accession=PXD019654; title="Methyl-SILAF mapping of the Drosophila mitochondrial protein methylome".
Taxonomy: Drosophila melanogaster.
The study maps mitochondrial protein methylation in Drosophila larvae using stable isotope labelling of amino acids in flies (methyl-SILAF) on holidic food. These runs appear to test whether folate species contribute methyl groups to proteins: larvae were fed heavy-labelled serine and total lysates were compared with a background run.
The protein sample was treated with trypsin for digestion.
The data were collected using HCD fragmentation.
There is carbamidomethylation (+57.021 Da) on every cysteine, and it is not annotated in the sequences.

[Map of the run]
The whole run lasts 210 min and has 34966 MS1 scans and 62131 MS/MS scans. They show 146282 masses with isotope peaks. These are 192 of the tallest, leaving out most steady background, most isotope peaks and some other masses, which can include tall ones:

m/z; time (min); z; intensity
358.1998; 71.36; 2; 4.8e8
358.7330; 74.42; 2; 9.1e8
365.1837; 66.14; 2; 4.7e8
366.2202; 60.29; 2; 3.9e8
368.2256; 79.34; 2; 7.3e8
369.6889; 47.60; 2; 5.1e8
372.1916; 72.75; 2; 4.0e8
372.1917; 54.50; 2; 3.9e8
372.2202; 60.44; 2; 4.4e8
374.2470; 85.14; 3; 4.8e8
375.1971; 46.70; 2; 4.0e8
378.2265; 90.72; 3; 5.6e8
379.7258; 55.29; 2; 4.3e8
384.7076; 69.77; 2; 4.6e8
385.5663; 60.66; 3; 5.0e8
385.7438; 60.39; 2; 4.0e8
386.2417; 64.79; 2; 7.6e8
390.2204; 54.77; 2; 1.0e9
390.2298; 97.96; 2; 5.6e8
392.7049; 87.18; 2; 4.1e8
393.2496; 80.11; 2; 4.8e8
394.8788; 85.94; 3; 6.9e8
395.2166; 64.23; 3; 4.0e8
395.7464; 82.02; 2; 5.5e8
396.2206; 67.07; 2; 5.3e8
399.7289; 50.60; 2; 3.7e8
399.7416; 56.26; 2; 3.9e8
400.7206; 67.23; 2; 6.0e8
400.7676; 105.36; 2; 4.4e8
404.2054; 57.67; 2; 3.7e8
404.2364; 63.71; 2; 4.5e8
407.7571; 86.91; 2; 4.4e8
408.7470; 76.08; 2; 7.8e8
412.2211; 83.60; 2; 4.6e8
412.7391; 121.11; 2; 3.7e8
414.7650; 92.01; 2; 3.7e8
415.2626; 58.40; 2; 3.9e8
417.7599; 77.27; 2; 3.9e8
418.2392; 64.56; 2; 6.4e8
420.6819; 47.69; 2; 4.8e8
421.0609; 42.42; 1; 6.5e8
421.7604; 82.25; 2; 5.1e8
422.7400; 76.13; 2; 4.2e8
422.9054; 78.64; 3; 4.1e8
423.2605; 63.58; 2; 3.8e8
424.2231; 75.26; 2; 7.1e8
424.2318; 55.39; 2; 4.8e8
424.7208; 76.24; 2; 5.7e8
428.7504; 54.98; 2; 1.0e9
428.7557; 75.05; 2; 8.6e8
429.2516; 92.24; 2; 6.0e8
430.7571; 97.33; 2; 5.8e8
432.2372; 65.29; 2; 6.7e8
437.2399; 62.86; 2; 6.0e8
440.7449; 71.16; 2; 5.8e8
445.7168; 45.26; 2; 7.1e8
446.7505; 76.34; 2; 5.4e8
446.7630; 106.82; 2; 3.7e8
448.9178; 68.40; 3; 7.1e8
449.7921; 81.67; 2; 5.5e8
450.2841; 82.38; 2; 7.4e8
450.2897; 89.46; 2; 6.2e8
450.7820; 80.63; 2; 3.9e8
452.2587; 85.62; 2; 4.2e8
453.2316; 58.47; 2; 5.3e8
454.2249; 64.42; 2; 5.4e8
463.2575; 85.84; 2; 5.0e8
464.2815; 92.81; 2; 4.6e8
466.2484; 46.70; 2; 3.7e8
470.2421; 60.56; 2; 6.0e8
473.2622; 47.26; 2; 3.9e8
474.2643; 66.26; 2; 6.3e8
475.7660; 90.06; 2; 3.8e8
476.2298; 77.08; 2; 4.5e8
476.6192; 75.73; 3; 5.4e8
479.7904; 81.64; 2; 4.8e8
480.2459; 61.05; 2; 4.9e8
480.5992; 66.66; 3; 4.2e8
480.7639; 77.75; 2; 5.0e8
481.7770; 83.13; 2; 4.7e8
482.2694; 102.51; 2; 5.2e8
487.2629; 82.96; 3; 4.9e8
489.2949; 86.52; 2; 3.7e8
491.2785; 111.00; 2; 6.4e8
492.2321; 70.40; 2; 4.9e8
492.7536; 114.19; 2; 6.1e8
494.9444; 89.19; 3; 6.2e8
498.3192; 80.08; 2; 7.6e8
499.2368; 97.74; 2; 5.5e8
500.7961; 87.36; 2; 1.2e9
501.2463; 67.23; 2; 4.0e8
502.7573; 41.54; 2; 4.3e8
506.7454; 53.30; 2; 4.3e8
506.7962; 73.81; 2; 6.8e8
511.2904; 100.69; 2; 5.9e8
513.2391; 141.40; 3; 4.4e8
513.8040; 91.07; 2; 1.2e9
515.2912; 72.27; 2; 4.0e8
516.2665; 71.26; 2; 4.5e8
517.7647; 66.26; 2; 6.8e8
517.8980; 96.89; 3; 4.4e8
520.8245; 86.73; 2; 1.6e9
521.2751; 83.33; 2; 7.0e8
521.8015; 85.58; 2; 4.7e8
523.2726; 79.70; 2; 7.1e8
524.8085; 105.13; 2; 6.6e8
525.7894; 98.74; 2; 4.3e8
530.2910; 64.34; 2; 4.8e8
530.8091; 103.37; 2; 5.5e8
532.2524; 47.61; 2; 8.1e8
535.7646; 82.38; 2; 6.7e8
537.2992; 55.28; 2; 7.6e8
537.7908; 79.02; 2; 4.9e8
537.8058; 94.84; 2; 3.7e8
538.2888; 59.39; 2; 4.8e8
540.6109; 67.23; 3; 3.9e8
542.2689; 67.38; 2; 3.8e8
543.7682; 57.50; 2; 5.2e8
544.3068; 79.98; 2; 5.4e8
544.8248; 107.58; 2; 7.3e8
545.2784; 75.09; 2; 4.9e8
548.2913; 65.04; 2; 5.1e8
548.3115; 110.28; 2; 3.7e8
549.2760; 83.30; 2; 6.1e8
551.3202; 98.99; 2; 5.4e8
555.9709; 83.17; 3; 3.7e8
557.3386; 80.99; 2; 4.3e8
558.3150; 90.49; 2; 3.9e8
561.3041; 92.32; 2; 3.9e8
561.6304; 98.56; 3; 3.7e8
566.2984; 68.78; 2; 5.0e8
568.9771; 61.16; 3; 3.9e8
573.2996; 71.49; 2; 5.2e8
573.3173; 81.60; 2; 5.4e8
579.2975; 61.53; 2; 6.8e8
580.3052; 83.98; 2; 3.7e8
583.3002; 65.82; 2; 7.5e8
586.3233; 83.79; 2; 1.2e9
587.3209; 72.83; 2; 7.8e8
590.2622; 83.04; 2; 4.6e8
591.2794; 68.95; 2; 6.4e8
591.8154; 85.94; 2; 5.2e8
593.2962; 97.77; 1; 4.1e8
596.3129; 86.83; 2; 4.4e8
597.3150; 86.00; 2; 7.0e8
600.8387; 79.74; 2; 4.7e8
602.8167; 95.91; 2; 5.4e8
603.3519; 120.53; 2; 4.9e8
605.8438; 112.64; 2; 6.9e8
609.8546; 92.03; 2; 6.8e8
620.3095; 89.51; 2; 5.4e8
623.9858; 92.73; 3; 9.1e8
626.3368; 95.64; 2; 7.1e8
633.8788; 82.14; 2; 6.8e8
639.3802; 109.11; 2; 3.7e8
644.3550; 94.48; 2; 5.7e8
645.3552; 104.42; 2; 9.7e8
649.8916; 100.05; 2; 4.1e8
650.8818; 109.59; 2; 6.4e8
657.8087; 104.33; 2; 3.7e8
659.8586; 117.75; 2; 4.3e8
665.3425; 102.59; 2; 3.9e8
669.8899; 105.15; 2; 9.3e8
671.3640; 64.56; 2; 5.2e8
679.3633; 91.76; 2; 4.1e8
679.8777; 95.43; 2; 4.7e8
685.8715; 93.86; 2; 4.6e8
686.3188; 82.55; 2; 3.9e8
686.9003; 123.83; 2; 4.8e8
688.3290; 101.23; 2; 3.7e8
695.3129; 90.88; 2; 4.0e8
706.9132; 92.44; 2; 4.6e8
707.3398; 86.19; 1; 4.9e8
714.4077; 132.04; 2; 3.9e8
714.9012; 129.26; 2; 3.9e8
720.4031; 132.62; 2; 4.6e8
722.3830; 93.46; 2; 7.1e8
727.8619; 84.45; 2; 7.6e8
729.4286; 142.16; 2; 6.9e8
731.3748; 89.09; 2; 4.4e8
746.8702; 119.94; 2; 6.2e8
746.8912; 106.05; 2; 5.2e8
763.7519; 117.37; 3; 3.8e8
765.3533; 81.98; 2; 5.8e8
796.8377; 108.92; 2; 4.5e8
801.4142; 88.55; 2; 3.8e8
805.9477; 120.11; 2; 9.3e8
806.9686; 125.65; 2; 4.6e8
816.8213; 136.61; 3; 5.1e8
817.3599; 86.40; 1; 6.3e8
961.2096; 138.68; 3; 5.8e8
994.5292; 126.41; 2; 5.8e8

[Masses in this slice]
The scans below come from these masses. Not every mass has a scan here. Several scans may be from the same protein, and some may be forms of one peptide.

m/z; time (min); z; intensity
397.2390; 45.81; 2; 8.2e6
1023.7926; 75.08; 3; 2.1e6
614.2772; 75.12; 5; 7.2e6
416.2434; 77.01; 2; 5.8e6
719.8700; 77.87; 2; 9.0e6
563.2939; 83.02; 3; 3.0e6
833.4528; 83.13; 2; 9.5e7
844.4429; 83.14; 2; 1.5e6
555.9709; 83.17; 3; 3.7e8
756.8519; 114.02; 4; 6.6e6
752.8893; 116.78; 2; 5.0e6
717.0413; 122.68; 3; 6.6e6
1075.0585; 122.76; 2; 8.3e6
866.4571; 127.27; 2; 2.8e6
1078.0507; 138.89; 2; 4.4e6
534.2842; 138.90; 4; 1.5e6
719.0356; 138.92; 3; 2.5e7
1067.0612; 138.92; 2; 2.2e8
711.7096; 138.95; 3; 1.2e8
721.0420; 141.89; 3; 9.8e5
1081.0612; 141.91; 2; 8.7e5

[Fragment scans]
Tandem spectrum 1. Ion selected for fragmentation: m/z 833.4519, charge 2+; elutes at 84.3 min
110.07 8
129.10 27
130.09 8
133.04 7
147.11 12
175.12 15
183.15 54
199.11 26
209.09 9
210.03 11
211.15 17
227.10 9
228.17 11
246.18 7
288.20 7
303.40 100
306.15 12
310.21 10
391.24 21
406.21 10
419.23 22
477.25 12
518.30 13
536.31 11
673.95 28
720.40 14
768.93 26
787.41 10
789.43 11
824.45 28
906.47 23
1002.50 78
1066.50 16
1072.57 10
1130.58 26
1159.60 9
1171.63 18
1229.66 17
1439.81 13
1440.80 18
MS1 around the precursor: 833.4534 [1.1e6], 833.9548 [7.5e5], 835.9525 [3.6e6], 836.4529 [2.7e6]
Labelled peaks:
y1 +K	147.11
y2 +V	246.18
y3 +C	406.21
y4 +A	477.25
y9	1002.50
y10 +K	1130.58
y11 +V	1229.66
y13 +PI	1439.81
y13++	720.40
y14++ +P	768.93
b2 +EP	227.10
b5 +PIV	536.31
y1-H2O	129.10
y1-NH3	130.09
y2-H2O	228.17
b2-H2O	209.09
b3-H2O	306.15
b4-H2O	419.23
b5-H2O	518.30
b10-H2O	1072.57
b11-H2O	1171.63
a2	199.11
parent-H2O++	824.45
internal-PI-CO	183.15
internal-PI	211.15
internal-PIV	310.21
imm(C(cam))	133.04
y13 isotope	1440.80
Leading candidate: EPPIVKPEEAVACVK
P(correct): 0.99
Other possibilities: none found
From: GM14349p (anon-WO0153538.36, Q9VAC1)

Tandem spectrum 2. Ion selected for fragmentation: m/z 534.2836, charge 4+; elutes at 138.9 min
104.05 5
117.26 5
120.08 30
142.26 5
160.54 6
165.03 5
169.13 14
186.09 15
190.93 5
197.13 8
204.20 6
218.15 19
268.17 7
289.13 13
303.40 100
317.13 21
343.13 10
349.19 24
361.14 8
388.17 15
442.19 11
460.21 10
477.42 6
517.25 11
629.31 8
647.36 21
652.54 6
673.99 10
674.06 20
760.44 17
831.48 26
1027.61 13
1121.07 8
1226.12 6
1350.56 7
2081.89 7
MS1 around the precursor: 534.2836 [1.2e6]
Labelled peaks:
y2 +AK	218.15
y3 +M	349.19
y6 +LNA	647.36
y7 +L	760.44
y8 +A	831.48
y10 +PV	1027.61
b4	361.14
b5 +V	460.21
y5-NH3	517.25
b4-H2O	343.13
b5-H2O	442.19
internal-PV-CO	169.13
internal-NA	186.09
internal-PV	197.13
internal-PVA	268.17
internal-NAM	317.13
internal-NAMA	388.17
imm(M)	104.05
imm(F)	120.08
Leading candidate: SGDTVFAGGAAATPVALLNAMAK isolated at M+1
P(correct): 0.90
Other possibilities: none found
From: GM14349p (anon-WO0153538.36, Q9VAC1)

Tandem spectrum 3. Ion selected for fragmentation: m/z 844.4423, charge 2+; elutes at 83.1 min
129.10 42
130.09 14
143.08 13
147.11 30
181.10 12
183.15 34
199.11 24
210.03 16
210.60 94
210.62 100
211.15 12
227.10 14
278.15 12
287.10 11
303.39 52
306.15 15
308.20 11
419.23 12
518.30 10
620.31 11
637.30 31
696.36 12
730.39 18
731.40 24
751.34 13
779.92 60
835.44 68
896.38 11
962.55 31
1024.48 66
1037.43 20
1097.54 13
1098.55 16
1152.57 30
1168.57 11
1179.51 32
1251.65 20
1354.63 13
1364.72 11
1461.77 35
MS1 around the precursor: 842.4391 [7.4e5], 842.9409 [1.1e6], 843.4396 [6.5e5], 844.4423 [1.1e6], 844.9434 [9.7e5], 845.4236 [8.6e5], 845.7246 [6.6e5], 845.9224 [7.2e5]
Relative to scan 1, the neutral mass is about 21.98 Da heavier. Shared peaks include that scan's b2 and y1. Moved by the same mass, divided by the ion's charge: that scan's y9 to 1024.48, y10 to 1152.57, y11 to 1251.65, y13 to 1461.77, y13++ to 731.40.
Labelled peaks:
y1 +K	147.11
y9	1024.48
y10 +K	1152.57
y11 +V	1251.65
y12 +I	1364.72
y13 +P	1461.77
y13++	731.40
y14++ +P	779.92
b2 +EP	227.10
y1-H2O	129.10
y1-NH3	130.09
b3-H2O	306.15
b4-H2O	419.23
b5-H2O	518.30
a2	199.11
parent-H2O++	835.44
internal-PI-CO	183.15
internal-PI	211.15
internal-PPI	308.20
Leading candidate: EPPIVKPEEAVACVK with a sodium ion in place of a proton (+21.982 Da) (unlocalised)
P(correct): 0.90
Other possibilities: none found
From: GM14349p (anon-WO0153538.36, Q9VAC1)

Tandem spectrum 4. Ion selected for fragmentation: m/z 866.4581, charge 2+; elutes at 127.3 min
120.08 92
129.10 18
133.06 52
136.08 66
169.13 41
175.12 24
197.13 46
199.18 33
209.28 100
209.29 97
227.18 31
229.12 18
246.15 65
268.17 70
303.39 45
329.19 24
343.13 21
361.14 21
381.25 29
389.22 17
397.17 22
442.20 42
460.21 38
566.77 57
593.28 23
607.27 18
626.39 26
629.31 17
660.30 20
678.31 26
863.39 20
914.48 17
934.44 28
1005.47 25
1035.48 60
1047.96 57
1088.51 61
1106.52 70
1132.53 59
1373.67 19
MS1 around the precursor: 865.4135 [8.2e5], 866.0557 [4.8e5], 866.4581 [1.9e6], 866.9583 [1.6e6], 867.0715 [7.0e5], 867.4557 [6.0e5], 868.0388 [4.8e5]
Labelled peaks:
y1 +N	133.06
y2 +L	246.15
y6	626.39
b4	361.14
b5 +V	460.21
b6 +F	607.27
b7 +A	678.31
b10 +GGA	863.39
b11 +A	934.44
b12 +A	1005.47
b13 +T	1106.52
b16 +PVA	1373.67
y2-NH3	229.12
b4-H2O	343.13
b5-H2O	442.20
b7-H2O	660.30
b13-H2O	1088.51
internal-PV-CO	169.13
internal-PV	197.13
internal-LL-CO	199.18
internal-LL	227.18
internal-PVA	268.17
internal-PVAL	381.25
imm(F)	120.08
Leading candidate: SGDTVFAGGAAATPVALLN
P(correct): 0.99
Other possibilities: none found
From: GM14349p (anon-WO0153538.36, Q9VAC1)

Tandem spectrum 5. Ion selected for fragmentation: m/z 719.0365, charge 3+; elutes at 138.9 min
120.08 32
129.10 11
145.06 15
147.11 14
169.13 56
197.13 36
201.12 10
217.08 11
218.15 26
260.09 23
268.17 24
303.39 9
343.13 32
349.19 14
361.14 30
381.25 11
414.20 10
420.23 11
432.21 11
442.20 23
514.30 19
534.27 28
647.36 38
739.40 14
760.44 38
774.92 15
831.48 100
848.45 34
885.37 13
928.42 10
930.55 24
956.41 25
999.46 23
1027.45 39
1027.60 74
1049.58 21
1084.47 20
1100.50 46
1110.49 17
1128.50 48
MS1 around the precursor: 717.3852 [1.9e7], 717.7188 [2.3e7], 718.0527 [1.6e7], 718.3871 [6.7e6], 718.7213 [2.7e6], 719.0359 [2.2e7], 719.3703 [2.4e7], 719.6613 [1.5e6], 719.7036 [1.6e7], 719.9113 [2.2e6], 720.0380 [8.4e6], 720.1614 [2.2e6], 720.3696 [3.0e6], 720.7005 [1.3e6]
Labelled peaks: no assignments
Leading candidate: unidentified

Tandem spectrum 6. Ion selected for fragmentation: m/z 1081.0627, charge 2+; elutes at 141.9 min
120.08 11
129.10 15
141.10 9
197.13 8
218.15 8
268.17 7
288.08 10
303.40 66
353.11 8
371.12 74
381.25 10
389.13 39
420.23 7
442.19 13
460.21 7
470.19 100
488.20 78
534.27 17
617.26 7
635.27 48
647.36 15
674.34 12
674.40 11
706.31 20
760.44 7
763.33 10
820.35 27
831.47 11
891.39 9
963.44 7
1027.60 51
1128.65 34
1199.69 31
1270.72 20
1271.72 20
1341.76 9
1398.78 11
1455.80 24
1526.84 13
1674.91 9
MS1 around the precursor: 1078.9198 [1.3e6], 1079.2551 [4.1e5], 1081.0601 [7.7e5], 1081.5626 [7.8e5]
Labelled peaks:
y2 +AK	218.15
y4 +AM	420.23
y5 +N	534.27
y6 +L	647.36
y7 +L	760.44
y8 +A	831.47
y10 +PV	1027.60
y11 +T	1128.65
y12 +A	1199.69
y13 +A	1270.72
y14 +A	1341.76
y15 +G	1398.78
y16 +G	1455.80
y17 +A	1526.84
b3 +(+27.99)-SGD	288.08
b4 +T	389.13
b5 +V	488.20
b6 +F	635.27
b7 +A	706.31
b8 +G	763.33
b9 +G	820.35
b10 +A	891.39
y1-H2O	129.10
b4-H2O	371.12
b5-H2O	470.19
b6-H2O	617.26
a5	460.21
internal-PV	197.13
internal-PVA	268.17
internal-PVAL	381.25
imm(F)	120.08
y13 isotope	1271.72
Leading candidate: (+27.99)-SGDTVFAGGAAATPVALLNAMAK
P(correct): 0.90
Other possibilities: none found
From: GM14349p (anon-WO0153538.36, Q9VAC1)

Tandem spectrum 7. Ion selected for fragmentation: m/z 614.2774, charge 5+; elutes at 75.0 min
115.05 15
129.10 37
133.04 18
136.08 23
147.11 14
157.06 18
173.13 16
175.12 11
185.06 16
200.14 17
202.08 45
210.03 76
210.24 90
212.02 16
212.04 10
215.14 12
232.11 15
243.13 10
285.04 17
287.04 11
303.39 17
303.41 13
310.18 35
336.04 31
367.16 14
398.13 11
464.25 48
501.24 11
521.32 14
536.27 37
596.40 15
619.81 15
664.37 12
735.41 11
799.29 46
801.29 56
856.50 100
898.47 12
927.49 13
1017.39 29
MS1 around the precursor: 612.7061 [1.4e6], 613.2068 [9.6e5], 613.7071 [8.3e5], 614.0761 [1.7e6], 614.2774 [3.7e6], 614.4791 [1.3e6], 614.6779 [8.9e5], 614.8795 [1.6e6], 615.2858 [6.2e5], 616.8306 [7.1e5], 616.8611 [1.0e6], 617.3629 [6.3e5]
Labelled peaks:
y1 +K	147.11
y2 +Y	310.18
y4 +PE	536.27
y5 +K	664.37
y6 +A	735.41
y7 +Y	898.47
y11++	619.81
b2 +SN	202.08
y1-H2O	129.10
b2-NH3	185.06
imm(C(cam))	133.04
imm(Y)	136.08
Leading candidate: SNNLECVTVCHM(+15.99)HTEGPGEYAKPEYK isolated at M+1
P(correct): 0.85
Other possibilities: none found
From: GM14349p (anon-WO0153538.36, Q9VAC1)

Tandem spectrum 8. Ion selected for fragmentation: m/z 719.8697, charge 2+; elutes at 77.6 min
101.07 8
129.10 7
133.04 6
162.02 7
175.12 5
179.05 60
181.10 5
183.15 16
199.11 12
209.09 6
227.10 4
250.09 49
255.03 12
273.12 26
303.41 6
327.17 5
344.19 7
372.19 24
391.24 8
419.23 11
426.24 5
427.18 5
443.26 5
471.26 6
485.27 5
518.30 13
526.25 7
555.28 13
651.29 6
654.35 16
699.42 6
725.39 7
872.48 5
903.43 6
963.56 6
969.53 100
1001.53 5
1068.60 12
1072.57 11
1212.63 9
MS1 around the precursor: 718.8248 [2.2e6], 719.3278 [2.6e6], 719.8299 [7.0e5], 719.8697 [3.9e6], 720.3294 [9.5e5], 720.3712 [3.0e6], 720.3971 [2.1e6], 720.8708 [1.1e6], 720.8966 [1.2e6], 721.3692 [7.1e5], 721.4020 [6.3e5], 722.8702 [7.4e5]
Relative to scan 1, the neutral mass is about 227.16 Da lighter. Recurring here: scan 1's b2. Moved by the same mass: that scan's y3 to 179.05 (y1 here), y4 to 250.09 (y2 here), y10 to 903.43 (y8 here), y13 to 1212.63 (y11 here).
Labelled peaks:
y1 +C	179.05
y2 +A	250.09
y8	903.43
y11 +PIV	1212.63
b2 +EP	227.10
b2-H2O	209.09
b4-H2O	419.23
b5-H2O	518.30
b9-H2O	1001.53
b10-H2O	1072.57
a2	199.11
internal-PEEA	427.18
internal-PEEAV	526.25
imm(C(cam))	133.04
Leading candidate: EPPIVKPEEAVAC
P(correct): 0.90
Other possibilities: none found
From: GM14349p (anon-WO0153538.36, Q9VAC1)

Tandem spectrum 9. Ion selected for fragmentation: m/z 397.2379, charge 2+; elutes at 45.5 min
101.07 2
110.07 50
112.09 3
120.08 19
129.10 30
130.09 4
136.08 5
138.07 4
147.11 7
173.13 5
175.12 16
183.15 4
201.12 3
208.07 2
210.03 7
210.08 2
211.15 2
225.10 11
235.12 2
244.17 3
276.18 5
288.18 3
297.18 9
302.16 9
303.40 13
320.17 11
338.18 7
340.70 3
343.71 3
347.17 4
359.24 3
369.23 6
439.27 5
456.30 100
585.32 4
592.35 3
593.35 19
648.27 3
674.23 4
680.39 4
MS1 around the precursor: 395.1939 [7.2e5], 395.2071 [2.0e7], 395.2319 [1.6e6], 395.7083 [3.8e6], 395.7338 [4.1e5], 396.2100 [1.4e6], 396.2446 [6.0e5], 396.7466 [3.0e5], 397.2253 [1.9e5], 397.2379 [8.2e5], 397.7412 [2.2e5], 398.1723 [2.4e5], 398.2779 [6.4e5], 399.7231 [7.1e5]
Labelled peaks:
y1 +R	175.12
y3 +IA	359.24
y4 +P	456.30
y5 +H	593.35
y5++	297.18
y6 +S	680.39
y6++	340.70
b2 +LS	201.12
b3 +H	338.18
y4-NH3	439.27
b3-H2O	320.17
a2	173.13
internal-PI-CO	183.15
internal-PI	211.15
internal-SH	225.10
internal-HP	235.12
imm(H)	110.07
imm(R-NH3)	112.09
Leading candidate: LSHPIAR
P(correct): 0.99
Other possibilities: none found
From: GM14349p (anon-WO0153538.36, Q9VAC1)

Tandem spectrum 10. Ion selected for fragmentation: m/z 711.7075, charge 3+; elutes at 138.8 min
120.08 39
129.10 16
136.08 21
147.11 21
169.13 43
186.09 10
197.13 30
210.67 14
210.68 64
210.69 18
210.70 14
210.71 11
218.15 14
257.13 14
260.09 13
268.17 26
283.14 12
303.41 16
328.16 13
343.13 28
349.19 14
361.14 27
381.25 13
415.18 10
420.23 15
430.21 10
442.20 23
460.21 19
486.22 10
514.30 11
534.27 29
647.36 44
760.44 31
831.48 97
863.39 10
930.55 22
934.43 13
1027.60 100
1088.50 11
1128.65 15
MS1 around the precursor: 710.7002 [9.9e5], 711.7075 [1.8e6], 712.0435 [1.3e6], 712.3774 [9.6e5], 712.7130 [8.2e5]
Relative to scan 6, the neutral mass is about 28.01 Da lighter. Shared peaks include scan 6's y2, y4, y5, y6, y7, y8, y10 and y11. Moved by the same mass: scan 6's b10 to 863.39.
Labelled peaks:
y1 +K	147.11
y2 +A	218.15
y3 +M	349.19
y4 +A	420.23
y5 +N	534.27
y6 +L	647.36
y7 +L	760.44
y8 +A	831.48
y9 +V	930.55
y10 +P	1027.60
y10++	514.30
y11 +T	1128.65
b3 +SGD	260.09
b4 +T	361.14
b5 +V	460.21
b10	863.39
b11 +A	934.43
y1-H2O	129.10
b4-H2O	343.13
b5-H2O	442.20
b13-H2O	1088.50
internal-PV-CO	169.13
internal-NA	186.09
internal-PV	197.13
internal-AGGA	257.13
internal-PVA	268.17
internal-PVAL	381.25
internal-LNAM	430.21
imm(F)	120.08
Leading candidate: SGDTVFAGGAAATPVALLNAMAK
P(correct): 0.99
Other possibilities: none found
From: GM14349p (anon-WO0153538.36, Q9VAC1)

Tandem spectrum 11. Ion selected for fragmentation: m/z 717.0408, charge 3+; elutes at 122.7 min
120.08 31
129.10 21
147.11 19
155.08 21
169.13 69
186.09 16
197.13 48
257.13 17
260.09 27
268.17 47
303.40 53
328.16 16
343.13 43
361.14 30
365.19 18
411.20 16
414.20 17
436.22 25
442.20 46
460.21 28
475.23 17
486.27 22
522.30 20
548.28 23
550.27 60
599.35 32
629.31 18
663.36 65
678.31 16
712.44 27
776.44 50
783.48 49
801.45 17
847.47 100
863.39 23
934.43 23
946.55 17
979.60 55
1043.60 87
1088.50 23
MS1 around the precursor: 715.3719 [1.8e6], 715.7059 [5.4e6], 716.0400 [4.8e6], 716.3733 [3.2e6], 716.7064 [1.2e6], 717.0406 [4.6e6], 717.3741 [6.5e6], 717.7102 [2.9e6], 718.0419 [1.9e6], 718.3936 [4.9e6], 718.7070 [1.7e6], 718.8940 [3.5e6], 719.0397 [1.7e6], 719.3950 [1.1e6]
Relative to scan 10, this peptide measures about 16.00 Da heavier. Shared peaks include that scan's b3, b4, b5, b10, b11 and y1. Shifted by that mass: that scan's y3 to 365.19, y4 to 436.22, y5 to 550.27, y6 to 663.36, y7 to 776.44.
Labelled peaks:
y1 +K	147.11
y3 +M(+15.99)A	365.19
y4 +A	436.22
y5 +N	550.27
y6 +L	663.36
y7 +L	776.44
y8 +A	847.47
y9 +V	946.55
y10 +P	1043.60
y10++	522.30
b3 +SGD	260.09
b4 +T	361.14
b5 +V	460.21
b7 +FA	678.31
b10 +GGA	863.39
b11 +A	934.43
y1-H2O	129.10
y5-CH4SO	486.27
y6-CH4SO	599.35
y7-CH4SO	712.44
y8-CH4SO	783.48
y10-CH4SO	979.60
b4-H2O	343.13
b5-H2O	442.20
b13-H2O	1088.50
internal-PV-CO	169.13
internal-NA	186.09
internal-PV	197.13
internal-AGGA	257.13
internal-PVA	268.17
imm(F)	120.08
Leading candidate: SGDTVFAGGAAATPVALLNAM(+15.99)AK
P(correct): 0.99
Other possibilities: none found
From: GM14349p (anon-WO0153538.36, Q9VAC1)

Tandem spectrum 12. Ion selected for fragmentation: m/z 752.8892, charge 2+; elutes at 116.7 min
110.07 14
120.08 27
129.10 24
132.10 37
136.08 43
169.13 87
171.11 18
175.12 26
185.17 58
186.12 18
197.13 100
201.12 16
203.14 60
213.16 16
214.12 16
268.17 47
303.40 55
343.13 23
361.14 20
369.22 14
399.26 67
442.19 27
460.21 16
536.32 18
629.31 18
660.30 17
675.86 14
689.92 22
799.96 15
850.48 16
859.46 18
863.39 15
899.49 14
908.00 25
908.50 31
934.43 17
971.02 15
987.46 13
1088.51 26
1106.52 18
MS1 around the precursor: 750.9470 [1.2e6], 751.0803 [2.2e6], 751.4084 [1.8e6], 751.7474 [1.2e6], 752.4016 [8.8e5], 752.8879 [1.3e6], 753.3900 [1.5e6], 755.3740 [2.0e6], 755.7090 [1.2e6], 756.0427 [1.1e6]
Compared with scan 4, the neutral mass is about 227.14 Da lighter. The peaks in common include that scan's b4, b5, b10, b11 and b13. Shifted by that mass: that scan's y6 to 399.26 (y4 here).
Labelled peaks:
y1 +L	132.10
y2 +A	203.14
y4 +PV	399.26
b4	361.14
b5 +V	460.21
b10	863.39
b11 +A	934.43
b13 +AT	1106.52
b4-H2O	343.13
b5-H2O	442.19
b7-H2O	660.30
b12-H2O	987.46
b13-H2O	1088.51
internal-AAA	214.12
internal-PVA	268.17
internal-ATPV	369.22
imm(F)	120.08
Leading candidate: SGDTVFAGGAAATPVAL
P(correct): 0.90
Other possibilities: none found
From: GM14349p (anon-WO0153538.36, Q9VAC1)

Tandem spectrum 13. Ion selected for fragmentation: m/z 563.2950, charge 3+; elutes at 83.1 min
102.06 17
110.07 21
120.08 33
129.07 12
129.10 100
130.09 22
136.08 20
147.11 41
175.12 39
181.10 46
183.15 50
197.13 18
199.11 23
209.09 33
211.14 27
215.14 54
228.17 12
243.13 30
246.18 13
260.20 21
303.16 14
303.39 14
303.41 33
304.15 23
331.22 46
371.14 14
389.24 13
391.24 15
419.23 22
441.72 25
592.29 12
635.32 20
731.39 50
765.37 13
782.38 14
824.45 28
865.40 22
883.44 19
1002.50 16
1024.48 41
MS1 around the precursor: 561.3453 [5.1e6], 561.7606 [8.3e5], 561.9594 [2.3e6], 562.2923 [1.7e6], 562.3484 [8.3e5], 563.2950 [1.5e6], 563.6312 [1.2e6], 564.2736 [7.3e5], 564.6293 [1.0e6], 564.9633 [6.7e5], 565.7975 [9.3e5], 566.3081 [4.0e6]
Labelled peaks:
y1 +K	147.11
y2 +V	246.18
y9	1024.48
y13++	731.39
y1-H2O	129.10
y1-NH3	130.09
y2-H2O	228.17
b2-H2O	209.09
b4-H2O	419.23
a1	102.06
a2	199.11
Leading candidate: EPPIVKPEEAVACVK with a sodium ion in place of a proton (+21.982 Da) (unlocalised)
P(correct): 0.40
Other possibilities: none found
From: GM14349p (anon-WO0153538.36, Q9VAC1), if the peptide is right

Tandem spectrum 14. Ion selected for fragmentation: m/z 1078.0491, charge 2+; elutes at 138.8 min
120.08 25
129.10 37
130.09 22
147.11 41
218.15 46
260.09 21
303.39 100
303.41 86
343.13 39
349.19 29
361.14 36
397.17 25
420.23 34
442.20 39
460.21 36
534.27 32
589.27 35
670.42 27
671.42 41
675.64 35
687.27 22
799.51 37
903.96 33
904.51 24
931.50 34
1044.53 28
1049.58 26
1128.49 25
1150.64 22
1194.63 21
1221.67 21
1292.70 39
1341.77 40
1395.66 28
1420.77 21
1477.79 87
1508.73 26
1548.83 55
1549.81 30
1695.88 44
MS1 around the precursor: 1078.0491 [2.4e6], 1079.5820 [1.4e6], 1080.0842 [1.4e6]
Labelled peaks: no assignments
Leading candidate: no reliable match

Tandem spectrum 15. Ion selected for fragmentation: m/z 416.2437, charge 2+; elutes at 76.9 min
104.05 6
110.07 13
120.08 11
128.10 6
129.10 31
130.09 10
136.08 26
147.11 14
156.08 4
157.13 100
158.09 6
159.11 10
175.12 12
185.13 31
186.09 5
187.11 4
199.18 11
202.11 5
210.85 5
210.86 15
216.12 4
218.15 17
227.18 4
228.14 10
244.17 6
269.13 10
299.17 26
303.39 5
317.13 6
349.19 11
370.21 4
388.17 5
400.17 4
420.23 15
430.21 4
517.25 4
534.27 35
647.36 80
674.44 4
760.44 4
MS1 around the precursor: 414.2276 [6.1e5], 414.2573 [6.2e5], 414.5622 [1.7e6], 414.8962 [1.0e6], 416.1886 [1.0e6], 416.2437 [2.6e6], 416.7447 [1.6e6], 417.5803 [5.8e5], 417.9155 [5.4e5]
Relative to scan 10, the neutral mass is about 1301.63 Da lighter. The peaks in common include scan 10's y1, y2, y3, y4, y5, y6 and y7.
Labelled peaks:
y1 +K	147.11
y2 +A	218.15
y3 +M	349.19
y4 +A	420.23
y5 +N	534.27
y6 +L	647.36
y7 +L	760.44
b2 +AL	185.13
y1-H2O	129.10
y1-NH3	130.09
y5-NH3	517.25
a2	157.13
internal-NA-CO	158.09
internal-NA	186.09
internal-LL-CO	199.18
internal-LL	227.18
internal-LN	228.14
internal-LNA	299.17
internal-NAM	317.13
internal-NAMA	388.17
internal-LNAM	430.21
imm(M)	104.05
Leading candidate: ALLNAMAK
P(correct): 0.99
Other possibilities: none found
From: GM14349p (anon-WO0153538.36, Q9VAC1)

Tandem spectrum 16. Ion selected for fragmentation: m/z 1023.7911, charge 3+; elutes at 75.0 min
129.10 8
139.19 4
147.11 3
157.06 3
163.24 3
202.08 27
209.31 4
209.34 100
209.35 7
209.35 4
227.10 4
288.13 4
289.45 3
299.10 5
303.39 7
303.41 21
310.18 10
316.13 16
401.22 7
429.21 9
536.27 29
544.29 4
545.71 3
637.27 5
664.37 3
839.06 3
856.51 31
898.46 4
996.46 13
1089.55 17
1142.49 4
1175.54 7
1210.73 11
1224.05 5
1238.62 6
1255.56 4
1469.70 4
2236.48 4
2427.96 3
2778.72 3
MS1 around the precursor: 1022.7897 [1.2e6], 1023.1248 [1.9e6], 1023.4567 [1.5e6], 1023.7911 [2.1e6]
Labelled peaks:
y1 +K	147.11
y2 +Y	310.18
y4 +PE	536.27
y5 +K	664.37
y7 +YA	898.46
y11	1238.62
b2 +SN	202.08
b3 +N	316.13
b4 +L	429.21
y1-H2O	129.10
b3-NH3	299.10
a3	288.13
a4	401.22
Leading candidate: SNNLECVTVCHM(+15.99)HTEGPGEYAKPEYK isolated at M+3
P(correct): 0.90
Other possibilities: none found
From: GM14349p (anon-WO0153538.36, Q9VAC1)

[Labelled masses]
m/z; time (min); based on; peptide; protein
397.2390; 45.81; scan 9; LSHPIAR; GM14349p (Q9VAC1)
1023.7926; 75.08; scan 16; SNNLECVTVCHM(+15.99)HTEGPGEYAKPEYK isolated at M+3; GM14349p (Q9VAC1)
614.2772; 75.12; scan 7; SNNLECVTVCHM(+15.99)HTEGPGEYAKPEYK isolated at M+1; GM14349p (Q9VAC1)
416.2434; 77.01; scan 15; ALLNAMAK; GM14349p (Q9VAC1)
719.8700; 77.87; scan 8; EPPIVKPEEAVAC; GM14349p (Q9VAC1)
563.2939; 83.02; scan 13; EPPIVKPEEAVACVK, carrying a sodium ion in place of a proton (+21.982 Da) at an undetermined site (only a guess); GM14349p (Q9VAC1), if the peptide is right
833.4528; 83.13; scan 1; EPPIVKPEEAVACVK; GM14349p (Q9VAC1)
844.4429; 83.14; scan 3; EPPIVKPEEAVACVK with a sodium ion in place of a proton (+21.982 Da); the site is not settled; GM14349p (Q9VAC1)
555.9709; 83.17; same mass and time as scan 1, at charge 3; EPPIVKPEEAVACVK; GM14349p (Q9VAC1)
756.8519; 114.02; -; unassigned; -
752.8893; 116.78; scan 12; SGDTVFAGGAAATPVAL; GM14349p (Q9VAC1)
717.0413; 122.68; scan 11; SGDTVFAGGAAATPVALLNAM(+15.99)AK; GM14349p (Q9VAC1)
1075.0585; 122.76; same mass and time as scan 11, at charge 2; SGDTVFAGGAAATPVALLNAM(+15.99)AK; GM14349p (Q9VAC1)
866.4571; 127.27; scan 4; SGDTVFAGGAAATPVALLN; GM14349p (Q9VAC1)
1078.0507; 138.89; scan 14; unassigned; -
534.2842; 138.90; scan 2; SGDTVFAGGAAATPVALLNAMAK isolated at M+1; GM14349p (Q9VAC1)
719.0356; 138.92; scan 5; unassigned; -
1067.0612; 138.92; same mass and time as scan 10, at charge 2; SGDTVFAGGAAATPVALLNAMAK; GM14349p (Q9VAC1)
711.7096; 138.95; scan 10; SGDTVFAGGAAATPVALLNAMAK; GM14349p (Q9VAC1)
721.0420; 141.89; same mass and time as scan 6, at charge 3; (+27.99)-SGDTVFAGGAAATPVALLNAMAK; GM14349p (Q9VAC1)
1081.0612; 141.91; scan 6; (+27.99)-SGDTVFAGGAAATPVALLNAMAK; GM14349p (Q9VAC1)

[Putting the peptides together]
- Scans 1, 2, 3, 4, 6, 7, 8, 9, 10, 11, 12, 15 and 16: 8 peptides of GM14349p (anon-WO0153538.36, Q9VAC1). These scans cover residues 38-82 and 86-111 of its 477 residues. Scan 13 may belong here too.